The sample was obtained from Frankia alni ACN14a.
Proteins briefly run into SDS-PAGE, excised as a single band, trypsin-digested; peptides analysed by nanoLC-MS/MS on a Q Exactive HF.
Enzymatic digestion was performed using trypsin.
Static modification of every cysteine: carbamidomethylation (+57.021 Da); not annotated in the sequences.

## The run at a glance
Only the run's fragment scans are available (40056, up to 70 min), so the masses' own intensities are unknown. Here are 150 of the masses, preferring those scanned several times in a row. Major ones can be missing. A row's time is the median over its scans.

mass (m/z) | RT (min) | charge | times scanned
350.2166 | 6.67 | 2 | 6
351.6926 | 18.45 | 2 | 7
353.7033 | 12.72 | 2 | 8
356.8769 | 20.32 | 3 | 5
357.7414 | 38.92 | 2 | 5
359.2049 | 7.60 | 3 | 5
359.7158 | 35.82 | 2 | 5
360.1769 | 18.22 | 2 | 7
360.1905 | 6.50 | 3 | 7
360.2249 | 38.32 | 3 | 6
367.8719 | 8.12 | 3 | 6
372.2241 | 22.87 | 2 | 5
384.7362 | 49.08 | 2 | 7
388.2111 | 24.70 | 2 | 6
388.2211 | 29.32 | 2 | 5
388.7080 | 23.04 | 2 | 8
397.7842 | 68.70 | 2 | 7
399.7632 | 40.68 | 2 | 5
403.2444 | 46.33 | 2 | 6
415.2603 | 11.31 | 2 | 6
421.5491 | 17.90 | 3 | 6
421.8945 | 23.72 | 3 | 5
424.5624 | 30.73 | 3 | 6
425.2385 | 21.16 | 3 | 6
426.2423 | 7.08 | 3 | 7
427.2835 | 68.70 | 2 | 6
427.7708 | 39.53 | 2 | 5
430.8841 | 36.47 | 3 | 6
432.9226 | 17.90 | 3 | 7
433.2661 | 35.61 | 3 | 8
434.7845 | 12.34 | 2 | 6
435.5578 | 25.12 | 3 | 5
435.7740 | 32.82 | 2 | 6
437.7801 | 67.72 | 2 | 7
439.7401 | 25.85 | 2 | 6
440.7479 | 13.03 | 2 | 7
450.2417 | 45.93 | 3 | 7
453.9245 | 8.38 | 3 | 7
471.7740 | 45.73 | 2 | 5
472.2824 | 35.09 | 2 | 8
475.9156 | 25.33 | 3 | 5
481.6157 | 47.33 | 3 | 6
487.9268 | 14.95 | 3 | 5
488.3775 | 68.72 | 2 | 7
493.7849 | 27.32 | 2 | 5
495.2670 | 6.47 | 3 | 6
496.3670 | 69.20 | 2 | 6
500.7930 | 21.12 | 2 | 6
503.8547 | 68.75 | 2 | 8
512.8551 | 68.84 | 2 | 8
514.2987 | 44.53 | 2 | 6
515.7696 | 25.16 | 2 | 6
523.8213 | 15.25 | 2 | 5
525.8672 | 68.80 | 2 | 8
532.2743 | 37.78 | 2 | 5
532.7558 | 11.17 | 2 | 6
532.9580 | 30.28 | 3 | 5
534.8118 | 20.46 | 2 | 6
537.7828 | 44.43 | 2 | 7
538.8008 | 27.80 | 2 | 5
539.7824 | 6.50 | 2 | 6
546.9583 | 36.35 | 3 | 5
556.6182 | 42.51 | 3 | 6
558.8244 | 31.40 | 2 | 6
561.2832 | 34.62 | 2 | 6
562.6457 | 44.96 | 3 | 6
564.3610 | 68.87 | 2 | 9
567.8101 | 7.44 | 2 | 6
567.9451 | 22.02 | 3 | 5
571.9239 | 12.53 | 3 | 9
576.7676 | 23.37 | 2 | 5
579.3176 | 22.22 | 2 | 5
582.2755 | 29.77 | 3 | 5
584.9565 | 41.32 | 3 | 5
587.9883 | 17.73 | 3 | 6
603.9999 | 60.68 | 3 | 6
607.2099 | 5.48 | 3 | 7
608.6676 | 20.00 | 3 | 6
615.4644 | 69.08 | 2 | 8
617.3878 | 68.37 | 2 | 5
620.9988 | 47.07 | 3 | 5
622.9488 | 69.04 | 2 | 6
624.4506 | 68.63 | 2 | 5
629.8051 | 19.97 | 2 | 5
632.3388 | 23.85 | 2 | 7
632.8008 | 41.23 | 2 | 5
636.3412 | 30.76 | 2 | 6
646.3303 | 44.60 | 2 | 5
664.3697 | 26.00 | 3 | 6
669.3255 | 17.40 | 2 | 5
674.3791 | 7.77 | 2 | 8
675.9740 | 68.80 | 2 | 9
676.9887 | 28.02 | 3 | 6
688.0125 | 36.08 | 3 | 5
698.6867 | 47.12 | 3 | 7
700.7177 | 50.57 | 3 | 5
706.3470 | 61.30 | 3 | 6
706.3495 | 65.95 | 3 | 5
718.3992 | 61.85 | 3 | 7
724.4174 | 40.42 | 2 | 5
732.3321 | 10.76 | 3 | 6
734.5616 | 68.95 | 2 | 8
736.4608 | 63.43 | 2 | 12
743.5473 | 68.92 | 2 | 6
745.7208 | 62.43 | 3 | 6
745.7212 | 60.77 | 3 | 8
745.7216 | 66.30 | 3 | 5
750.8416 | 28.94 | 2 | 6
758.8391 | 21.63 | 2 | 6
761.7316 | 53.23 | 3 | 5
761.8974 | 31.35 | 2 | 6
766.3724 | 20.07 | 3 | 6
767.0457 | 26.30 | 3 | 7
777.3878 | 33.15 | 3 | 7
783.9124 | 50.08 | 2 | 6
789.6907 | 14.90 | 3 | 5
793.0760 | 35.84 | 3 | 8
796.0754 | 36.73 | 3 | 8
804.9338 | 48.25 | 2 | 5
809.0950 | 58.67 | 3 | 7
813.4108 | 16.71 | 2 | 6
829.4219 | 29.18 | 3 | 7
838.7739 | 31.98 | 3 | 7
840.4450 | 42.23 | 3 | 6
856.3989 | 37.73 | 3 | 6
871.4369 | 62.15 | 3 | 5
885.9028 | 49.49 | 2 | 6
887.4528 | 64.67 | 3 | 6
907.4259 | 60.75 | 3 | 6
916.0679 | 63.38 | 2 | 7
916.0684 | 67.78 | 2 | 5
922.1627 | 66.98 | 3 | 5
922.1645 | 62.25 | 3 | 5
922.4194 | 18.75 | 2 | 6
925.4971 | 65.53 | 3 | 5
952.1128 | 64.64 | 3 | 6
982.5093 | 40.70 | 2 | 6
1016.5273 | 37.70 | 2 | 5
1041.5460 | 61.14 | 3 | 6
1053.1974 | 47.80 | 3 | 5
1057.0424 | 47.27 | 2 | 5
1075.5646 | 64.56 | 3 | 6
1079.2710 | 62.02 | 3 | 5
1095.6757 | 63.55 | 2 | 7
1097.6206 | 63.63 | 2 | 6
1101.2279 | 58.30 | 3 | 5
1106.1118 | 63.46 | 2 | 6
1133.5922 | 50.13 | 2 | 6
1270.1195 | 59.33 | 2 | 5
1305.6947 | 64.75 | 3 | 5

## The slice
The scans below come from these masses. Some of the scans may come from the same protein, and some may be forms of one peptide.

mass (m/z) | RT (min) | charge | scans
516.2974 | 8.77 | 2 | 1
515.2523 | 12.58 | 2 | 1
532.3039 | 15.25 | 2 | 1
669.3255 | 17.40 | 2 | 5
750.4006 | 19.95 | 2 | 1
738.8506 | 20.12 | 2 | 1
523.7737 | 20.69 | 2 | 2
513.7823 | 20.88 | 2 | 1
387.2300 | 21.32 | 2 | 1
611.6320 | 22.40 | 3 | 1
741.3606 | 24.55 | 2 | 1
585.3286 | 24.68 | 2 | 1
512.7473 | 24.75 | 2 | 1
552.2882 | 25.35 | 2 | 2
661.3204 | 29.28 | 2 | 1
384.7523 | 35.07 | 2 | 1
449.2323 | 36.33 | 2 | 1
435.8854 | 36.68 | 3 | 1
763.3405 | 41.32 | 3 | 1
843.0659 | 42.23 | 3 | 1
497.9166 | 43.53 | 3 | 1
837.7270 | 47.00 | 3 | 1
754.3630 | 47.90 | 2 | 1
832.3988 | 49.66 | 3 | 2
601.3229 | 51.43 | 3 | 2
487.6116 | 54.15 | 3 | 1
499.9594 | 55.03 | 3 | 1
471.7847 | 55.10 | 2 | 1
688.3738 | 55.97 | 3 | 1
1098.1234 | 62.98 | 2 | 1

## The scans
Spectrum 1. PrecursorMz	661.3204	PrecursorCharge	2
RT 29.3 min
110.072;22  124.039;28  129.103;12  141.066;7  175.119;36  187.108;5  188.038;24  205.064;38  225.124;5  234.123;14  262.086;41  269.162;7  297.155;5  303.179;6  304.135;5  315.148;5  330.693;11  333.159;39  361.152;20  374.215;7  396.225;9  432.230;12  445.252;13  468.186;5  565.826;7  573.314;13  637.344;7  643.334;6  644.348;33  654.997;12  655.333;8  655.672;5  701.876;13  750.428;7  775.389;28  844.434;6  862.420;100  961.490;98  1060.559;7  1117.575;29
What each peak is: y1 +R at 175.119 | y2 +Q at 303.179 | y3 +A at 374.215 | y4 +A at 445.252 | y5 +Q at 573.314 | y6 +A at 644.348 | y7 +M at 775.389 | y8 +S at 862.420 | y9 +V at 961.490 | y10 +V at 1060.559 | y11 +G at 1117.575 | b2 +GM[+15.9949] at 205.064 | b3 +G at 262.086 | b4 +V at 361.152 | b2-CH4SO at 141.066 | b4-CH4SO at 297.155 | b5-CH4SO at 396.225 | a4 at 333.159 | int VS at 187.108 | int M[+15.9949]GV at 304.135
Proposed peptides: {"GM[+15.9949]GVVSMAQAAQR": "99%"}
From: Oxidoreductase (FRAAL4040, Q0RII6)

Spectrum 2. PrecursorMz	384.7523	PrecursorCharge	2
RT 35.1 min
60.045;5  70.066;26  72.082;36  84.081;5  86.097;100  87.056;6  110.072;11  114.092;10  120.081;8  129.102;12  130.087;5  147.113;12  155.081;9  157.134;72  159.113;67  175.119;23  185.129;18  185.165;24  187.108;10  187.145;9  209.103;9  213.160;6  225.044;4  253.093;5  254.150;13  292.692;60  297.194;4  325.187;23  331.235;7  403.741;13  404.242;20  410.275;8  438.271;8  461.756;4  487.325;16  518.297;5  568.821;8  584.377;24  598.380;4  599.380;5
What each peak is: y1 +K at 147.113 | y3 +AL at 331.235 | y5 +GV at 487.325 | y6 +P at 584.377 | y6++ at 292.692 | b2 +AL at 185.129 | b5 +PGV at 438.271 | y1-H2O at 129.102 | y1-NH3 at 130.087 | a2 at 157.134 | a5 at 410.275 | int PG at 155.081 | int PGV at 254.150 | int PGVA at 325.187 | imm(P) at 70.066 | imm(V) at 72.082 | imm(K-NH3) at 84.081 | imm(L/I) at 86.097
Proposed peptides: {"ALPGVALK": "95%"}
From: Aminodeoxyfutalosine synthase (mqnE, Q0RRZ0)

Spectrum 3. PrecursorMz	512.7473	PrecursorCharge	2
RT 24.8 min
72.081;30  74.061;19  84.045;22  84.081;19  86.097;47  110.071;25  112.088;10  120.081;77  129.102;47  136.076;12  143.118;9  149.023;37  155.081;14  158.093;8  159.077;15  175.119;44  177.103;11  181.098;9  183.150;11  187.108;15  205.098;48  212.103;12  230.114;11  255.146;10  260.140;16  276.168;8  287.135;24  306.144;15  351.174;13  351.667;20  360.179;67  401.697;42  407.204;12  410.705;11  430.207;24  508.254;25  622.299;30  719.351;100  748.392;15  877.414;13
What each peak is: y1 +R at 175.119 | y2 +T at 276.168 | y3 +M at 407.204 | y4 +T at 508.254 | y5 +N at 622.299 | y6 +P at 719.351 | y6++ at 360.179 | y7++ +T at 410.705 | y8 +G at 877.414 | b2 +FG at 205.098 | b3 +T at 306.144 | y1-NH3 at 158.093 | y6-H2O++ at 351.174 | y6-NH3++ at 351.667 | y7-H2O++ at 401.697 | y8-H2O++ at 430.207 | a2 at 177.103 | int GT at 159.077 | int PN at 212.103 | imm(T) at 74.061 | imm(R-NH3) at 112.088 | imm(F) at 120.081
Proposed peptides: {"FGTPNTMTR": "99%"}
From: Aminodeoxyfutalosine synthase (mqnE, Q0RRZ0)

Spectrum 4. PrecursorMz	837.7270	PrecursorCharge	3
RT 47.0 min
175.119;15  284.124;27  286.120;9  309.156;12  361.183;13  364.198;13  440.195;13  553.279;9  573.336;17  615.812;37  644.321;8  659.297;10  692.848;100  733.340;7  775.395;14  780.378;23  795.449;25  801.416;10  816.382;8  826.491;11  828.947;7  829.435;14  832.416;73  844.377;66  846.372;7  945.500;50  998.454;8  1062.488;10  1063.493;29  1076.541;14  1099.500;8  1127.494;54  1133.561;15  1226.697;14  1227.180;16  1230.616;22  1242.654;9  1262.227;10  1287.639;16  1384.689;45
What each peak is: y1 +R at 175.119 | y3 +GE at 361.183 | y5 +VI at 573.336 | y7 +SD at 775.395 | y8 +G at 832.416 | y9 +L at 945.500 | y10 +M at 1076.541 | y11 +G at 1133.561 | y12 +P at 1230.616 | y12++ at 615.812 | y13 +G at 1287.639 | y13++ at 644.321 | y14 +P at 1384.689 | y14++ at 692.848 | b6 at 659.297 | b8 +GQ at 844.377 | b10 +PG at 998.454 | b11 +E at 1127.494 | b8-CH4SO at 780.378 | b11-CH4SO at 1063.493 | a8 at 816.382 | a11 at 1099.500 | int PGE at 284.124 | int PGM at 286.120 | int PGPG at 309.156 | int PGPGM at 440.195 | int PGPGML at 553.279
Proposed peptides: {"AM[+15.9949]VHGFGQPGEPGPGMLGSDVIGER": "99%"}
From: Oxidoreductase (FRAAL4040, Q0RII6)

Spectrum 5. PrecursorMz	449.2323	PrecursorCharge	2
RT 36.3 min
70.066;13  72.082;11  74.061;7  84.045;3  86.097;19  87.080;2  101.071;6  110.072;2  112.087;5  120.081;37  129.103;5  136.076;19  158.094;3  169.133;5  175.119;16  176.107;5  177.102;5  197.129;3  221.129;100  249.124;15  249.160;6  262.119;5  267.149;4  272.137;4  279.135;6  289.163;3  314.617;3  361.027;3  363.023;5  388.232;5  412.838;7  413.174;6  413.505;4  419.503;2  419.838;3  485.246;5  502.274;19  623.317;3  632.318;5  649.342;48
What each peak is: y1 +R at 175.119 | y2 +N at 289.163 | y3 +V at 388.232 | y4 +N at 502.274 | y5 +F at 649.342 | b2 +TF at 249.124 | y1-NH3 at 158.094 | y2-NH3 at 272.137 | y4-NH3 at 485.246 | y5-NH3 at 632.318 | a1 at 74.061 | a2 at 221.129 | int FN at 262.119 | imm(V) at 72.082 | imm(R-NH3) at 112.087 | imm(F) at 120.081
Proposed peptides: {"TFFNVNR": "99%"}
From: Aminodeoxyfutalosine synthase (mqnE, Q0RRZ0)

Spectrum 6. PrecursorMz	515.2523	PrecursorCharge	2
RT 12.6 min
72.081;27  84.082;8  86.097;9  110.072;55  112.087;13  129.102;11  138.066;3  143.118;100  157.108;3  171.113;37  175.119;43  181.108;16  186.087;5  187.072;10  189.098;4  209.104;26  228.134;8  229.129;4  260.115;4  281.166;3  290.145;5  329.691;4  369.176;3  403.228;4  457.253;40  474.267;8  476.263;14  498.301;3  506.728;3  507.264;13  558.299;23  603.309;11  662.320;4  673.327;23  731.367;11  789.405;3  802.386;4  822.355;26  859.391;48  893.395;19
What each peak is: y1 +R at 175.119 | y5 at 457.253 | y5++ at 229.129 | y6 +T at 558.299 | y7 +D at 673.327 | y9 +GE at 859.391 | b2 +AV at 171.113 | b3 +G at 228.134 | y1-H2O at 157.108 | a2 at 143.118 | int AGG at 186.087 | int GE at 187.072 | imm(V) at 72.081 | imm(R-NH3) at 112.087
Proposed peptides: {"AVGEDTPAGGR": "99%"}
From: Riboflavin biosynthesis protein RibBA (ribA, Q0RF94)

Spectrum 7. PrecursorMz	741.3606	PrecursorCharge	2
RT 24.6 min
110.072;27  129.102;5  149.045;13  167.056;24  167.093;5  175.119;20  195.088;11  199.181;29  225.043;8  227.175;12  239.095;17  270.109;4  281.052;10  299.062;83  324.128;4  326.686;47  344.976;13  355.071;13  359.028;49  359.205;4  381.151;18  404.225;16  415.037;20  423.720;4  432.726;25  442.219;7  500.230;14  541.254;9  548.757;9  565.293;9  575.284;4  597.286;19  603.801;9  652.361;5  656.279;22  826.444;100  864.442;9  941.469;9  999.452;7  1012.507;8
What each peak is: y1 +R at 175.119 | y4 +ATG at 404.225 | y8 at 826.444 | y9 +D at 941.469 | y10 +A at 1012.507 | y11++ +H at 575.284 | y12++ +G at 603.801 | b5 at 541.254 | b6 +D at 656.279 | int HAD at 324.128 | int GHAD at 381.151 | imm(H) at 110.072
Proposed peptides: {"FQGHADPPLDATGR": "99%"}
From: Phosphoglycerate mutase (gpm, Q0RPE4)

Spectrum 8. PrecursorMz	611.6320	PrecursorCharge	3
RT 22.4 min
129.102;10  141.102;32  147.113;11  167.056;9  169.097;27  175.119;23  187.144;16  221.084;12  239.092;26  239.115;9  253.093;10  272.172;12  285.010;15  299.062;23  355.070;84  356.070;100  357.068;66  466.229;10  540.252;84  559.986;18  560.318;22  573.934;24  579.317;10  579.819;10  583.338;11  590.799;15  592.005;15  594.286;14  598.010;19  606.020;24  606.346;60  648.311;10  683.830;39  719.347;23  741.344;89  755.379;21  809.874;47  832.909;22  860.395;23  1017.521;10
What each peak is: y1 +R at 175.119 | y6 at 719.347 | y10++ at 590.799 | y11++ +D at 648.311 | y12++ +A at 683.830 | y13++ +D at 741.344 | y14++ +H at 809.874 | y14+++ at 540.252 | y15++ +T at 860.395 | y15+++ at 573.934 | a2 at 187.144
Proposed peptides: {"ITHDADRFGTPNTMTR": "90%"}
From: Aminodeoxyfutalosine synthase (mqnE, Q0RRZ0)

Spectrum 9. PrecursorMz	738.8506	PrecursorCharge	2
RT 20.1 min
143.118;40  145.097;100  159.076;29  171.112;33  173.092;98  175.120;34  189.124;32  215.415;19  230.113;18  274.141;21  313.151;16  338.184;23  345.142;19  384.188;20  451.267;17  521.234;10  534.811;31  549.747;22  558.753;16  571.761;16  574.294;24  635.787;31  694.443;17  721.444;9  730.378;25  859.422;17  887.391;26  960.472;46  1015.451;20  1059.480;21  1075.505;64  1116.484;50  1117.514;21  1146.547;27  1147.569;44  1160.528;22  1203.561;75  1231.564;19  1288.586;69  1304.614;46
What each peak is: y2 +IG at 189.124 | y6 at 574.294 | y7 +R at 730.378 | y8 +E at 859.422 | y9 +T at 960.472 | y10 +D at 1075.505 | y11 +A at 1146.547 | y12 +G at 1203.561 | y13 +T at 1304.614 | b2 +TA at 173.092 | b3 +T at 274.141 | b11 at 1160.528 | b12 +A at 1231.564 | b13 +G at 1288.586 | y2-H2O at 171.112 | b4-H2O at 313.151 | b5-H2O at 384.188 | b10-NH3 at 1015.451 | b11-H2O++ at 571.761 | b13-H2O++ at 635.787 | a2 at 145.097 | int TG at 159.076 | int ATG at 230.113 | int TGAD at 345.142
Proposed peptides: {"TATGADTEREQAGIG": "99%"}
From: Oxidoreductase (FRAAL5403, Q0RES0)

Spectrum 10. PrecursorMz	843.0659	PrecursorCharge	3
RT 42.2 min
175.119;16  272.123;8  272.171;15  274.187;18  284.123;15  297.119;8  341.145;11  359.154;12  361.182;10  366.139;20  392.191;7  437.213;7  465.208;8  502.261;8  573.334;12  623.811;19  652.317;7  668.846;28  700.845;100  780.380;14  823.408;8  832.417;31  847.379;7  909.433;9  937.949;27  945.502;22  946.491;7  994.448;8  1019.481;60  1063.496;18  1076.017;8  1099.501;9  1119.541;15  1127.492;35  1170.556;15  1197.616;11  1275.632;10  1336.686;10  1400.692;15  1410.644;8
What each peak is: y1 +R at 175.119 | y2 +P at 272.171 | y4 +TE at 502.261 | y7 +TED at 847.379 | y8 +F at 994.448 | y11 +PAL at 1275.632 | y16++ at 909.433 | y17++ +G at 937.949 | y18++ +Y at 1019.481 | y19++ +I at 1076.017 | y20++ +S at 1119.541 | y21+++ +T at 780.380 | b3-H2O at 272.123 | b4-H2O at 359.154 | int DPA at 284.123
Proposed peptides: {"STTSIYGSSPRDPALFTEDTEPR": "90%"}
From: UDP-glucose 4-epimerase (galE, Q0RS23)

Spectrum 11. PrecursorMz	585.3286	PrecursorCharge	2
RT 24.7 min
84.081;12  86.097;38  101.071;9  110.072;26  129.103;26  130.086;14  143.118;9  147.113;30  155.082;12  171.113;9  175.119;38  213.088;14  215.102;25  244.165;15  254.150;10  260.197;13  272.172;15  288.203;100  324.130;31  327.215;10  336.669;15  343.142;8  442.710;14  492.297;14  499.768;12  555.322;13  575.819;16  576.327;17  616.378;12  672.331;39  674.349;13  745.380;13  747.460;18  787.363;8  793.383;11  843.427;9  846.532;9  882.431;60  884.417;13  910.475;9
What each peak is: y1 +K at 147.113 | y2 +I at 260.197 | y7 at 747.460 | y8 +V at 846.532 | y9++ +H at 492.297 | b3 +ADH at 324.130 | y1-H2O at 129.103 | y1-NH3 at 130.086 | b8-H2O at 793.383 | precursor-H2O++ at 576.327 | imm(K-NH3) at 84.081 | imm(L/I) at 86.097 | imm(H) at 110.072
Proposed peptides: {"ADHVSSTIVIK": "99%"}
From: Coenzyme Q-binding protein COQ10 START domain-containing protein (FRAAL0171, Q0RU93)

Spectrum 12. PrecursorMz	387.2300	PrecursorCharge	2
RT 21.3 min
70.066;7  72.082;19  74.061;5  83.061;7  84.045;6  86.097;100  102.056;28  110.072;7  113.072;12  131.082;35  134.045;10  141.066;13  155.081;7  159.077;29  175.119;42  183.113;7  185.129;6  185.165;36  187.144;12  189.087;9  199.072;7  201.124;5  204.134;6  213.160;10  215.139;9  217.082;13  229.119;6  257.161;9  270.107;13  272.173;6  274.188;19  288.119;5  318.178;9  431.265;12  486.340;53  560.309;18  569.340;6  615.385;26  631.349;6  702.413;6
What each peak is: y1 +R at 175.119 | y2 +V at 274.188 | y4 +VL at 486.340 | y5 +E at 615.385 | y6 +S at 702.413 | b2 +AS at 159.077 | b3 +E at 288.119 | y2-NH3 at 257.161 | b2-H2O at 141.066 | b3-H2O at 270.107 | a2 at 131.082 | int VL-CO at 185.165 | int SE-CO at 189.087 | int SE-H2O at 199.072 | int EV-CO at 201.124 | int VL at 213.160 | int SE at 217.082 | int EV at 229.119 | imm(V) at 72.082 | imm(E-H2O) at 84.045 | imm(L/I) at 86.097 | imm(E) at 102.056
Proposed peptides: {"ASEVLVR": "99%"}
From: Oxidoreductase (FRAAL4040, Q0RII6)

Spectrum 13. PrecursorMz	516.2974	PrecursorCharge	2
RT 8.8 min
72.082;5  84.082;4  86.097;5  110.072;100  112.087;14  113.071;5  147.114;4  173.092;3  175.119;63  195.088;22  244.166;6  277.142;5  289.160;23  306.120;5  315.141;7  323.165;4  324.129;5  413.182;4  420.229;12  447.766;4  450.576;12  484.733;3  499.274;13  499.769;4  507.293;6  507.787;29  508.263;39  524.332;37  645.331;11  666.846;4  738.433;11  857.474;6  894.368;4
What each peak is: y1 +R at 175.119 | y4 +HVL at 524.332 | y6 +VD at 738.433 | y7++ +R at 447.766 | b4 at 508.263 | b5 +H at 645.331 | b5++ at 323.165 | b7 +VL at 857.474 | b2-NH3 at 277.142 | precursor-H2O++ at 507.293 | precursor-NH3++ at 507.787 | imm(V) at 72.082 | imm(L/I) at 86.097 | imm(H) at 110.072 | imm(R-NH3) at 112.087
Proposed peptides: {"HRVDHVLR": "99%"}
From: Aminodeoxyfutalosine synthase (mqnE, Q0RRZ0)

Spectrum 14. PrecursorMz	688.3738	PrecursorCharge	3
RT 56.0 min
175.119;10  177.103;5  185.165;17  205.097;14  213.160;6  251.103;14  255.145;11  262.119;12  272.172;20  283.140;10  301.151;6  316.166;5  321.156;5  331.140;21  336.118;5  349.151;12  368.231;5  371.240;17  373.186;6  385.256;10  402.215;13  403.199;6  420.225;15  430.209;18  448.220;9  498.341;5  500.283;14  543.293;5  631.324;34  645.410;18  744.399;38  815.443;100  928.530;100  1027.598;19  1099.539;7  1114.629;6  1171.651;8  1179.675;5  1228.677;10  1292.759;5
What each peak is: y1 +R at 175.119 | y3 +PL at 385.256 | y4 +I at 498.341 | y5 +F at 645.410 | b10 at 1099.539 | y3-NH3 at 368.231 | a3 at 371.240
Proposed peptides: {"LRELQDETGGFAVFIPLR with an M+2 precursor": "85%"}
From: Aminodeoxyfutalosine synthase (mqnE, Q0RRZ0)

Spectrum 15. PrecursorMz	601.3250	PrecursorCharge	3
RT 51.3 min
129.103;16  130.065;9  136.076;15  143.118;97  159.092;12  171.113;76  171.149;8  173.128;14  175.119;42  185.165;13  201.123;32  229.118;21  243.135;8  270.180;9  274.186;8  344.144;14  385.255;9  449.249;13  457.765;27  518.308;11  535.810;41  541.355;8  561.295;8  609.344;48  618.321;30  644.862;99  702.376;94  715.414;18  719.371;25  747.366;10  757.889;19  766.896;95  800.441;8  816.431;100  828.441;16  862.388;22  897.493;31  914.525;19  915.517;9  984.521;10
What each peak is: y1 +R at 175.119 | y3 +PI at 385.255 | y4 +R at 541.355 | y7 +PFE at 914.525 | y7++ at 457.765 | y9++ +GV at 535.810 | y10++ +F at 609.344 | y11++ +A at 644.862 | y12++ +D at 702.376 | y13++ +E at 766.896 | y14++ +V at 816.431 | b2 +AV at 171.113 | b3 +V at 270.180 | b14++ at 757.889 | y6-NH3 at 800.441 | y7-NH3 at 897.493 | y7-NH3++ at 449.249 | a2 at 143.118 | int VE-CO at 201.123 | int VE at 229.118 | int VED at 344.144
Proposed peptides: {"AVVEDAFGVPFERPIR": "99%"}
From: Oxidoreductase (FRAAL5403, Q0RES0)

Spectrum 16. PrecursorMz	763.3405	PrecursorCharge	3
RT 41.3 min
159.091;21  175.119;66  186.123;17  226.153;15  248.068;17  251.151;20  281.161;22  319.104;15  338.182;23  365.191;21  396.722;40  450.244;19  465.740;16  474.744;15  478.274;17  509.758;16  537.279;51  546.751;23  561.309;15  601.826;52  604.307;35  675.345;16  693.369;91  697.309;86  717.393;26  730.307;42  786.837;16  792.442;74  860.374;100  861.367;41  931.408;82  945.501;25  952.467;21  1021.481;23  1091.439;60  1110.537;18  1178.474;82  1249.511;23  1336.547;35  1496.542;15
What each peak is: y1 +R at 175.119 | y3 +FQ at 450.244 | y4 +S at 537.279 | y5 +C at 697.309 | y6 +Y at 860.374 | y7 +A at 931.408 | y8 +C at 1091.439 | y9 +S at 1178.474 | y10 +A at 1249.511 | y11 +S at 1336.547 | b2 +HL at 251.151 | b3 +N at 365.191 | b4 +L at 478.274 | b6 +TN at 693.369 | b7 +V at 792.442 | b7++ at 396.722 | b8 +C at 952.467 | b10 +SA at 1110.537 | b5-H2O at 561.309 | b5-H2O++ at 281.161 | b6-H2O++ at 338.182 | b9-H2O at 1021.481 | int CS at 248.068
Proposed peptides: {"HLNLTNVCSASCAYCSFQR": "99%"}
From: Aminodeoxyfutalosine synthase (mqnE, Q0RRZ0)

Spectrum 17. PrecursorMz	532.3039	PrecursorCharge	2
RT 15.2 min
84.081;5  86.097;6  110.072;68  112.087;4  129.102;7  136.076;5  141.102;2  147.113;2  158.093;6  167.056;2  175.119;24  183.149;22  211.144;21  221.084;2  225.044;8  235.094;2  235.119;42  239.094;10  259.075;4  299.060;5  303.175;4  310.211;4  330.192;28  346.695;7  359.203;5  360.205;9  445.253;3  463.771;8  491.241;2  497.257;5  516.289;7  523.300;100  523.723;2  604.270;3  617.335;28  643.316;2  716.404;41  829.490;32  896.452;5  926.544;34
What each peak is: y1 +R at 175.119 | y4 +AQA at 445.253 | y5 +A at 516.289 | y6 +T at 617.335 | y7 +V at 716.404 | y8 +L at 829.490 | y9 +P at 926.544 | y9++ at 463.771 | b2 +HP at 235.119 | y1-NH3 at 158.093 | b3-H2O at 330.192 | precursor-H2O++ at 523.300 | int PL-CO at 183.149 | int PL at 211.144 | int PLV at 310.211 | imm(L/I) at 86.097 | imm(H) at 110.072 | imm(R-NH3) at 112.087
Proposed peptides: {"HPLVTAAQAR": "99%"}
From: Oxidoreductase (FRAAL5403, Q0RES0)

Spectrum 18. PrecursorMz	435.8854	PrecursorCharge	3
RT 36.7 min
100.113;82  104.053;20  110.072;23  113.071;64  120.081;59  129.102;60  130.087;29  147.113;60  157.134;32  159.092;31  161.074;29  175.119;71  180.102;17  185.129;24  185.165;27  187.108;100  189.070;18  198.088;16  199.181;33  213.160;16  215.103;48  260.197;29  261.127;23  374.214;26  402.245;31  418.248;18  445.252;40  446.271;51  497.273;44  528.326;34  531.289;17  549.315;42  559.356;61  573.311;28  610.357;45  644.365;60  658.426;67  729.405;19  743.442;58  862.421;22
Relative to scan 1, the neutral mass is about 15.99 Da lighter. Recurring here: that scan's y1, y3, y4, y5 and y8. Moved by the same mass: scan 1's b2 to 189.070.
What each peak is: y1 +R at 175.119 | y3 +AQ at 374.214 | y4 +A at 445.252 | y5 +Q at 573.311 | y8 +SMA at 862.421 | b2 +GM at 189.070 | a2 at 161.074 | imm(M) at 104.053
Proposed peptides: {"GMGVVSMAQAAQR": "99%"}
From: Oxidoreductase (FRAAL4040, Q0RII6)

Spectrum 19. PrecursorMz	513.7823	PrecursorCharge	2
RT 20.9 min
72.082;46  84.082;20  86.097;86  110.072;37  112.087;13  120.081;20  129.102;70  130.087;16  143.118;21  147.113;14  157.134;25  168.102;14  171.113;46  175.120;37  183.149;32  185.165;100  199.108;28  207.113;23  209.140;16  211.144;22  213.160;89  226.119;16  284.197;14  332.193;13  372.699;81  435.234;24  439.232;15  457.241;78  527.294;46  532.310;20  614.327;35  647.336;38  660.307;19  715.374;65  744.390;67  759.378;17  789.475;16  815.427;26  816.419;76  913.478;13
What each peak is: y1 +R at 175.120 | y5 at 527.294 | y6 +S at 614.327 | y7 +T at 715.374 | y8 +T at 816.419 | y9 +P at 913.478 | y9++ at 457.241 | b2 +LP at 211.144 | a2 at 183.149 | a3 at 284.197 | imm(L/I) at 86.097 | imm(R-NH3) at 112.087
Proposed peptides: {"LPTTSPTGPR": "99%"}
From: Oxidoreductase (FRAAL5403, Q0RES0)

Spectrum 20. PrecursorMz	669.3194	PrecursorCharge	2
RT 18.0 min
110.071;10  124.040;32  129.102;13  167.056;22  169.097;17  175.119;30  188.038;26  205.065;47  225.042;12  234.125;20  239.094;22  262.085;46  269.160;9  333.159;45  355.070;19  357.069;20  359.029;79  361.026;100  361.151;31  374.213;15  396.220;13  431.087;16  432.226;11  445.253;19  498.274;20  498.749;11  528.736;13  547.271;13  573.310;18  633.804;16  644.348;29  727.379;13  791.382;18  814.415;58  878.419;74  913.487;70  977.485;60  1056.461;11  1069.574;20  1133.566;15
Relative to scan 1, this peptide measures about 16.00 Da heavier. Recurring here: that scan's b2, b3, b4, y1, y3, y4, y5 and y6. Shifted by that mass: that scan's y7 to 791.382, y8 to 878.419, y9 to 977.485, y11 to 1133.566.
What each peak is: y1 +R at 175.119 | y3 +AQ at 374.213 | y4 +A at 445.253 | y5 +Q at 573.310 | y6 +A at 644.348 | y7 +M[+15.9949] at 791.382 | y8 +S at 878.419 | y9 +V at 977.485 | y11 +GV at 1133.566 | b2 +GM[+15.9949] at 205.065 | b3 +G at 262.085 | b4 +V at 361.151 | y8-CH4SO at 814.415 | y9-CH4SO at 913.487 | y11-CH4SO at 1069.574 | a4 at 333.159
Proposed peptides: {"GM[+15.9949]GVVSM[+15.9949]AQAAQR": "99%"}
From: Oxidoreductase (FRAAL4040, Q0RII6)

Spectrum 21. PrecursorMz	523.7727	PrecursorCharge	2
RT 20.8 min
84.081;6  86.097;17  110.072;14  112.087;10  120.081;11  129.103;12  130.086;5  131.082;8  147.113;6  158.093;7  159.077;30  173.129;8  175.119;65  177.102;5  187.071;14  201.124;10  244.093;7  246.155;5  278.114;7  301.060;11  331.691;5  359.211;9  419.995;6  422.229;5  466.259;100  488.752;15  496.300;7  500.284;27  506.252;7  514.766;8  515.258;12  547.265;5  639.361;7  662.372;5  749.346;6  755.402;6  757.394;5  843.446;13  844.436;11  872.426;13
What each peak is: y1 +R at 175.119 | y4 +PVE at 500.284 | y8++ at 466.259 | b2 +DA at 187.071 | b3 +G at 244.093 | b5 +FR at 547.265 | b8 +PVE at 872.426 | y1-NH3 at 158.093 | y5-NH3 at 639.361 | y7-NH3 at 843.446 | y7-NH3++ at 422.229 | a2 at 159.077 | a8 at 844.436 | precursor-H2O++ at 514.766 | precursor-NH3++ at 515.258 | imm(R-NH3) at 112.087 | imm(F) at 120.081
Proposed peptides: {"DAGFRPVER": "99%"}
From: Aminodeoxyfutalosine synthase (mqnE, Q0RRZ0)

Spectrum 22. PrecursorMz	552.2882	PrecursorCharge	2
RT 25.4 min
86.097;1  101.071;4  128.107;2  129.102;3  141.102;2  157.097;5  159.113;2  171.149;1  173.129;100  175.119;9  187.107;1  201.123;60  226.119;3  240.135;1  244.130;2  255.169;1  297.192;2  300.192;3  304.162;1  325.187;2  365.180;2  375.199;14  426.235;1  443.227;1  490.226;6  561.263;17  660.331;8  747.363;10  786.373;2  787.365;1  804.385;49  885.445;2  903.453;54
What each peak is: y1 +R at 175.119 | y2 +E at 304.162 | y3 +A at 375.199 | y4 +D at 490.226 | y5 +A at 561.263 | y6 +V at 660.331 | y7 +S at 747.363 | y8 +G at 804.385 | y9 +V at 903.453 | b2 +TV at 201.123 | b3 +V at 300.192 | y7-H2O++ at 365.180 | y8-H2O at 786.373 | y8-NH3 at 787.365 | y9-H2O at 885.445 | y9-H2O++ at 443.227 | b5-H2O at 426.235 | a2 at 173.129 | int VG-CO at 129.102 | int VG at 157.097 | int SV-CO at 159.113 | int SV at 187.107 | int VGS-H2O at 226.119 | int VGS at 244.130
Proposed peptides: {"TVVGSVADAER": "99%"}
From: Oxidoreductase (FRAAL4040, Q0RII6)

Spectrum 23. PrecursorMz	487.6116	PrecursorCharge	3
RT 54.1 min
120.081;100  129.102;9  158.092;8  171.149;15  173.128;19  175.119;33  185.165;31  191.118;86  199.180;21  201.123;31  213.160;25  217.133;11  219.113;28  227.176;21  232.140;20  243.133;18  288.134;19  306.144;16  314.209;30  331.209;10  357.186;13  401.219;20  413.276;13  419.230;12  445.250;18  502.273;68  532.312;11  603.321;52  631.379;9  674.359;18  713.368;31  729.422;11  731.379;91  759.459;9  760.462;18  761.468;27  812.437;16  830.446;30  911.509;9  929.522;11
What each peak is: y1 +R at 175.119 | y2 +G at 232.140 | y3 +V at 331.209 | y4 +N at 445.250 | y5 +G at 502.273 | y6 +T at 603.321 | y7 +A at 674.359 | y8 +G at 731.379 | y9 +V at 830.446 | y10 +V at 929.522 | b2 +AF at 219.113 | b3 +S at 306.144 | b4 +L at 419.230 | b5 +I at 532.312 | b6 +V at 631.379 | y1-NH3 at 158.092 | y8-H2O at 713.368 | y8-H2O++ at 357.186 | y9-H2O at 812.437 | y10-H2O at 911.509 | b3-H2O at 288.134 | b4-H2O at 401.219 | a2 at 191.118 | int SL-CO at 173.128 | int IV-CO at 185.165 | int LI-CO at 199.180 | int SL at 201.123 | int IV at 213.160 | int LI at 227.176 | int SLI at 314.209 | int SLIV at 413.276 | imm(F) at 120.081
Proposed peptides: {"AFSLIVVGATGNVGR": "99%"}
From: Oxidoreductase (FRAAL4040, Q0RII6)

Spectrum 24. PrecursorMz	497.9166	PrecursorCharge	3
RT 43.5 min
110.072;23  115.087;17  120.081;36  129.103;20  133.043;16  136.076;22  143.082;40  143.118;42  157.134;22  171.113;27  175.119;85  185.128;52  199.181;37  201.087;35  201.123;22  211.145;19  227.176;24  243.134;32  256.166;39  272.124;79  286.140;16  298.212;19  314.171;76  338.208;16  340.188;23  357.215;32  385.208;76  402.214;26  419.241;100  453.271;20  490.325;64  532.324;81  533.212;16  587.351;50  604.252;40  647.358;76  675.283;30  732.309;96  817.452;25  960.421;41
What each peak is: y1 +R at 175.119 | y3 +PF at 419.241 | y4 +L at 532.324 | y5 +D at 647.358 | y7 +GL at 817.452 | b4 at 533.212 | b5 +A at 604.252 | b6 +A at 675.283 | b7 +G at 732.309 | b9 +LD at 960.421 | y3-NH3 at 402.214 | a1 at 133.043 | int AA-CO at 115.087 | int AA at 143.082 | int GL-CO at 143.118 | int GL at 171.113 | int LP at 211.145 | int GLD at 286.140 | imm(F) at 120.081
Proposed peptides: {"CRDTAAGLDLPFR": "99%"}
From: Phosphoglycerate mutase (gpm, Q0RPE4)

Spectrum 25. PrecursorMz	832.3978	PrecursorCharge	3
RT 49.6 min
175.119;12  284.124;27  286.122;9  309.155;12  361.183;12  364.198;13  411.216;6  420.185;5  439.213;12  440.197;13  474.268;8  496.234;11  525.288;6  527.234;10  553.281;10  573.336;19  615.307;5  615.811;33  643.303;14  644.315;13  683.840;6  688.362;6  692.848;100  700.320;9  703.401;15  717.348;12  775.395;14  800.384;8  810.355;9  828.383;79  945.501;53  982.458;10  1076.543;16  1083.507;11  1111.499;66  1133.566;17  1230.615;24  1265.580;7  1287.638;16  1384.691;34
Against scan 4, this peptide measures about 15.99 Da lighter. The peaks in common include that scan's y9, y10, y11, y12, y12++, y13, y14 and y14++. Shifted by that mass: that scan's b6 to 643.303, b8 to 828.383, b10 to 982.458, b11 to 1111.499.
What each peak is: y1 +R at 175.119 | y3 +GE at 361.183 | y4 +I at 474.268 | y5 +V at 573.336 | y6 +D at 688.362 | y7 +S at 775.395 | y9 +LG at 945.501 | y10 +M at 1076.543 | y11 +G at 1133.566 | y12 +P at 1230.615 | y12++ at 615.811 | y13 +G at 1287.638 | y14 +P at 1384.691 | y14++ at 692.848 | b4 at 439.213 | b5 +G at 496.234 | b6 +F at 643.303 | b7 +G at 700.320 | b8 +Q at 828.383 | b10 +PG at 982.458 | b11 +E at 1111.499 | b13 +PG at 1265.580 | y14-H2O++ at 683.840 | a4 at 411.216 | a6 at 615.307 | a8 at 800.384 | a11 at 1083.507 | int PGE at 284.124 | int PGM at 286.122 | int PGPG at 309.155 | int PGPGM at 440.197 | int PGPGML at 553.281
Proposed peptides: {"AMVHGFGQPGEPGPGMLGSDVIGER": "99%"}
From: Oxidoreductase (FRAAL4040, Q0RII6)

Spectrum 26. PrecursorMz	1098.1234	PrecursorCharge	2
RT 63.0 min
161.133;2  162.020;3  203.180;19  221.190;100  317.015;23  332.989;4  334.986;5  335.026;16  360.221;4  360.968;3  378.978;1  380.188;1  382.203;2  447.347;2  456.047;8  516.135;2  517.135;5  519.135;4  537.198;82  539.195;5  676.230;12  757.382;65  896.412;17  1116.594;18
What each peak is: none made
Proposed peptides: no peptide assigned

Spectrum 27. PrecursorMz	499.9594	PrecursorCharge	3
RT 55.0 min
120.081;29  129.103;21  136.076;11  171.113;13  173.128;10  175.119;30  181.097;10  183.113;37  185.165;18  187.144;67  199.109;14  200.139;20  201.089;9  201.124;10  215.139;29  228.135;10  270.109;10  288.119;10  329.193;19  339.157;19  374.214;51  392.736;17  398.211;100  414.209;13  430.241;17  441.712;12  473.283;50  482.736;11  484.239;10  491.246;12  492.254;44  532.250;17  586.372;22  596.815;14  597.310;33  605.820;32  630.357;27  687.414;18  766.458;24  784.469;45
What each peak is: y1 +R at 175.119 | y4 +GAA at 374.214 | y5 +V at 473.283 | y6 +I at 586.372 | y7 +T at 687.414 | y8 +P at 784.469 | y8++ at 392.736 | b2 +TL at 215.139 | y8-H2O at 766.458 | b5-H2O at 484.239 | a2 at 187.144 | int VGA at 228.135 | int AES-H2O at 270.109 | int AES at 288.119
Proposed peptides: {"TLAESIVPTIVGAAR": "99%"}
From: Oxidoreductase (FRAAL5403, Q0RES0)

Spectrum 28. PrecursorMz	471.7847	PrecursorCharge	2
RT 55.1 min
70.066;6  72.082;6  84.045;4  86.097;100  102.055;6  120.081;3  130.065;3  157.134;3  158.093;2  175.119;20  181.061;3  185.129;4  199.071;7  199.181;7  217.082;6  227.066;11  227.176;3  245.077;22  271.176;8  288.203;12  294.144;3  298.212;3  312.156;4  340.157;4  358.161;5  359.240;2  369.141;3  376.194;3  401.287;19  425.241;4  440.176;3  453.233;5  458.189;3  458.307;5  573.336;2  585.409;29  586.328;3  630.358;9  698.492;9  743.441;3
What each peak is: y1 +R at 175.119 | y2 +I at 288.203 | y3 +I at 401.287 | y5 +LA at 585.409 | y6 +L at 698.492 | b2 +ED at 245.077 | b3 +L at 358.161 | y1-NH3 at 158.093 | y2-NH3 at 271.176 | b2-H2O at 227.066 | b4-H2O at 453.233 | a1 at 102.055 | a2 at 217.082 | int LA-CO at 157.134 | int LA at 185.129 | int LL-CO at 199.181 | int LL at 227.176 | int LLA at 298.212 | imm(E-H2O) at 84.045 | imm(L/I) at 86.097
Proposed peptides: {"EDLLAIIR": "99%"}
From: Aminodeoxyfutalosine synthase (mqnE, Q0RRZ0)

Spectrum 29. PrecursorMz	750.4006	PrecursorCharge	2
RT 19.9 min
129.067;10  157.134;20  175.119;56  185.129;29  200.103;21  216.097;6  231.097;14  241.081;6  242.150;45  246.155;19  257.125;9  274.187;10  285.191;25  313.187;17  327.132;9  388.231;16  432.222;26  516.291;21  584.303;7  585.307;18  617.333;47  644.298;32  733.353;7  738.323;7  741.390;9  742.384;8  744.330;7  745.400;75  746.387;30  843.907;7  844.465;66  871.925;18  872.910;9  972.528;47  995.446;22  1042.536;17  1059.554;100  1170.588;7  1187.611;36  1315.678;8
What each peak is: y1 +R at 175.119 | y2 +V at 274.187 | y3 +N at 388.231 | y4 +Q at 516.291 | y5 +T at 617.333 | y6 +Q at 745.400 | y7 +V at 844.465 | y8 +Q at 972.528 | y9 +S at 1059.554 | y10 +Q at 1187.611 | y12 +GA at 1315.678 | b2 +LA at 185.129 | b3 +G at 242.150 | b4 +A at 313.187 | y9-NH3 at 1042.536 | y10-NH3 at 1170.588 | y10-H2O++ at 585.307 | a2 at 157.134 | a4 at 285.191 | precursor-H2O++ at 741.390 | int AG at 129.067 | int AQ at 200.103 | int QS at 216.097 | int GAQ at 257.125
Proposed peptides: {"LAGAQSQVQTQNVR": "99%"}
From: histidine kinase (FRAAL0487, Q0RTD9)

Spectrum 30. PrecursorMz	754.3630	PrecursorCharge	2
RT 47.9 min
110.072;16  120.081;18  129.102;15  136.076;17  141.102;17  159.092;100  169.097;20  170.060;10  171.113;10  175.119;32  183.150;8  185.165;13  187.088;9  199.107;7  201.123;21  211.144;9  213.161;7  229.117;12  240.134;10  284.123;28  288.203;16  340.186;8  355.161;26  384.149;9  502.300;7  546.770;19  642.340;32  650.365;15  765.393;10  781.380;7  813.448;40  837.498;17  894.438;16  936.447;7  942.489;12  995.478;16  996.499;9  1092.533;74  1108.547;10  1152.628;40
What each peak is: y1 +R at 175.119 | y5 at 650.365 | y6 +D at 765.393 | y7 +E at 894.438 | y8 +T at 995.478 | y9 +P at 1092.533 | y9++ at 546.770 | b2 +EV at 229.117 | a2 at 201.123 | int PT-CO at 171.113 | int PT at 199.107 | imm(Y) at 136.076 | imm(W) at 159.092
Proposed peptides: {"EVWPTEDYQLAR with an M+1 precursor": "99%"}
From: Mycothiol S-conjugate amidase (mca, Q0RCI9)

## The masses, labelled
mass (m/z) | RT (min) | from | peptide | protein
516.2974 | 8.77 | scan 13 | HRVDHVLR | mqnE
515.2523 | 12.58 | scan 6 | AVGEDTPAGGR | ribA
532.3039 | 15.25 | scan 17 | HPLVTAAQAR | Oxidoreductase (Q0RES0)
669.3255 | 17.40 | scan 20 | GM[+15.9949]GVVSM[+15.9949]AQAAQR | Oxidoreductase (Q0RII6)
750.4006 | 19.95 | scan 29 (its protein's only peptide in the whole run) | LAGAQSQVQTQNVR | histidine kinase (Q0RTD9) (rests on one peptide)
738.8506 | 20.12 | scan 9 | TATGADTEREQAGIG | Oxidoreductase (Q0RES0)
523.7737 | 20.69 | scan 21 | DAGFRPVER | mqnE
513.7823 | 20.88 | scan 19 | LPTTSPTGPR | Oxidoreductase (Q0RES0)
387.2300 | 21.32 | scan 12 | ASEVLVR | Oxidoreductase (Q0RII6)
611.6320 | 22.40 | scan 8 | ITHDADRFGTPNTMTR | mqnE
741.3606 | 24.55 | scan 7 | FQGHADPPLDATGR | gpm
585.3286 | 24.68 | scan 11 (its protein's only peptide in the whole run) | ADHVSSTIVIK | Coenzyme Q-binding protein COQ10 START domain-containing protein (Q0RU93) (rests on one peptide)
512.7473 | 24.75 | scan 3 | FGTPNTMTR | mqnE
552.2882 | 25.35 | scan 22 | TVVGSVADAER | Oxidoreductase (Q0RII6)
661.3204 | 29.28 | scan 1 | GM[+15.9949]GVVSMAQAAQR | Oxidoreductase (Q0RII6)
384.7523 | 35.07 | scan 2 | ALPGVALK | mqnE
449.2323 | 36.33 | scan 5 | TFFNVNR | mqnE
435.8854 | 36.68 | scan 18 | GMGVVSMAQAAQR | Oxidoreductase (Q0RII6)
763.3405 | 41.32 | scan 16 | HLNLTNVCSASCAYCSFQR | mqnE
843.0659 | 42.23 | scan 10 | STTSIYGSSPRDPALFTEDTEPR | galE
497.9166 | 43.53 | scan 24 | CRDTAAGLDLPFR | gpm
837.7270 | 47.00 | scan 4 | AM[+15.9949]VHGFGQPGEPGPGMLGSDVIGER | Oxidoreductase (Q0RII6)
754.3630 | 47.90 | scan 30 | EVWPTEDYQLAR with an M+1 precursor | mca
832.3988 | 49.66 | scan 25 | AMVHGFGQPGEPGPGMLGSDVIGER | Oxidoreductase (Q0RII6)
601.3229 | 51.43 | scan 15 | AVVEDAFGVPFERPIR | Oxidoreductase (Q0RES0)
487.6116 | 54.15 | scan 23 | AFSLIVVGATGNVGR | Oxidoreductase (Q0RII6)
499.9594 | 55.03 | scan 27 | TLAESIVPTIVGAAR | Oxidoreductase (Q0RES0)
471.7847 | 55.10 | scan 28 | EDLLAIIR | mqnE
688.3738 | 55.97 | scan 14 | LRELQDETGGFAVFIPLR with an M+2 precursor | mqnE
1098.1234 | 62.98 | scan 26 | not assigned | -

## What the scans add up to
- Scans 1, 4, 12, 18, 20, 22, 23 and 25: 5 peptides of Oxidoreductase (FRAAL4040, Q0RII6). These scans cover residues 2-16, 51-61, 140-152, 164-170 and 176-200 of its 219 residues.
- Scans 2, 3, 5, 8, 13, 14, 16, 21 and 28: 9 peptides of Aminodeoxyfutalosine synthase (mqnE, Q0RRZ0). These scans cover residues 60-85, 140-147, 234-259 and 332-364 of its 390 residues.
- Scans 7 and 24: 2 peptides of Phosphoglycerate mutase (gpm, Q0RPE4). These scans cover residues 19-32 and 58-70 of its 233 residues.
- Scans 9, 15, 17, 19 and 27: 5 peptides of Oxidoreductase (FRAAL5403, Q0RES0). These scans cover residues 67-76, 96-111, 140-149, 187-201 and 310-324 of its 324 residues.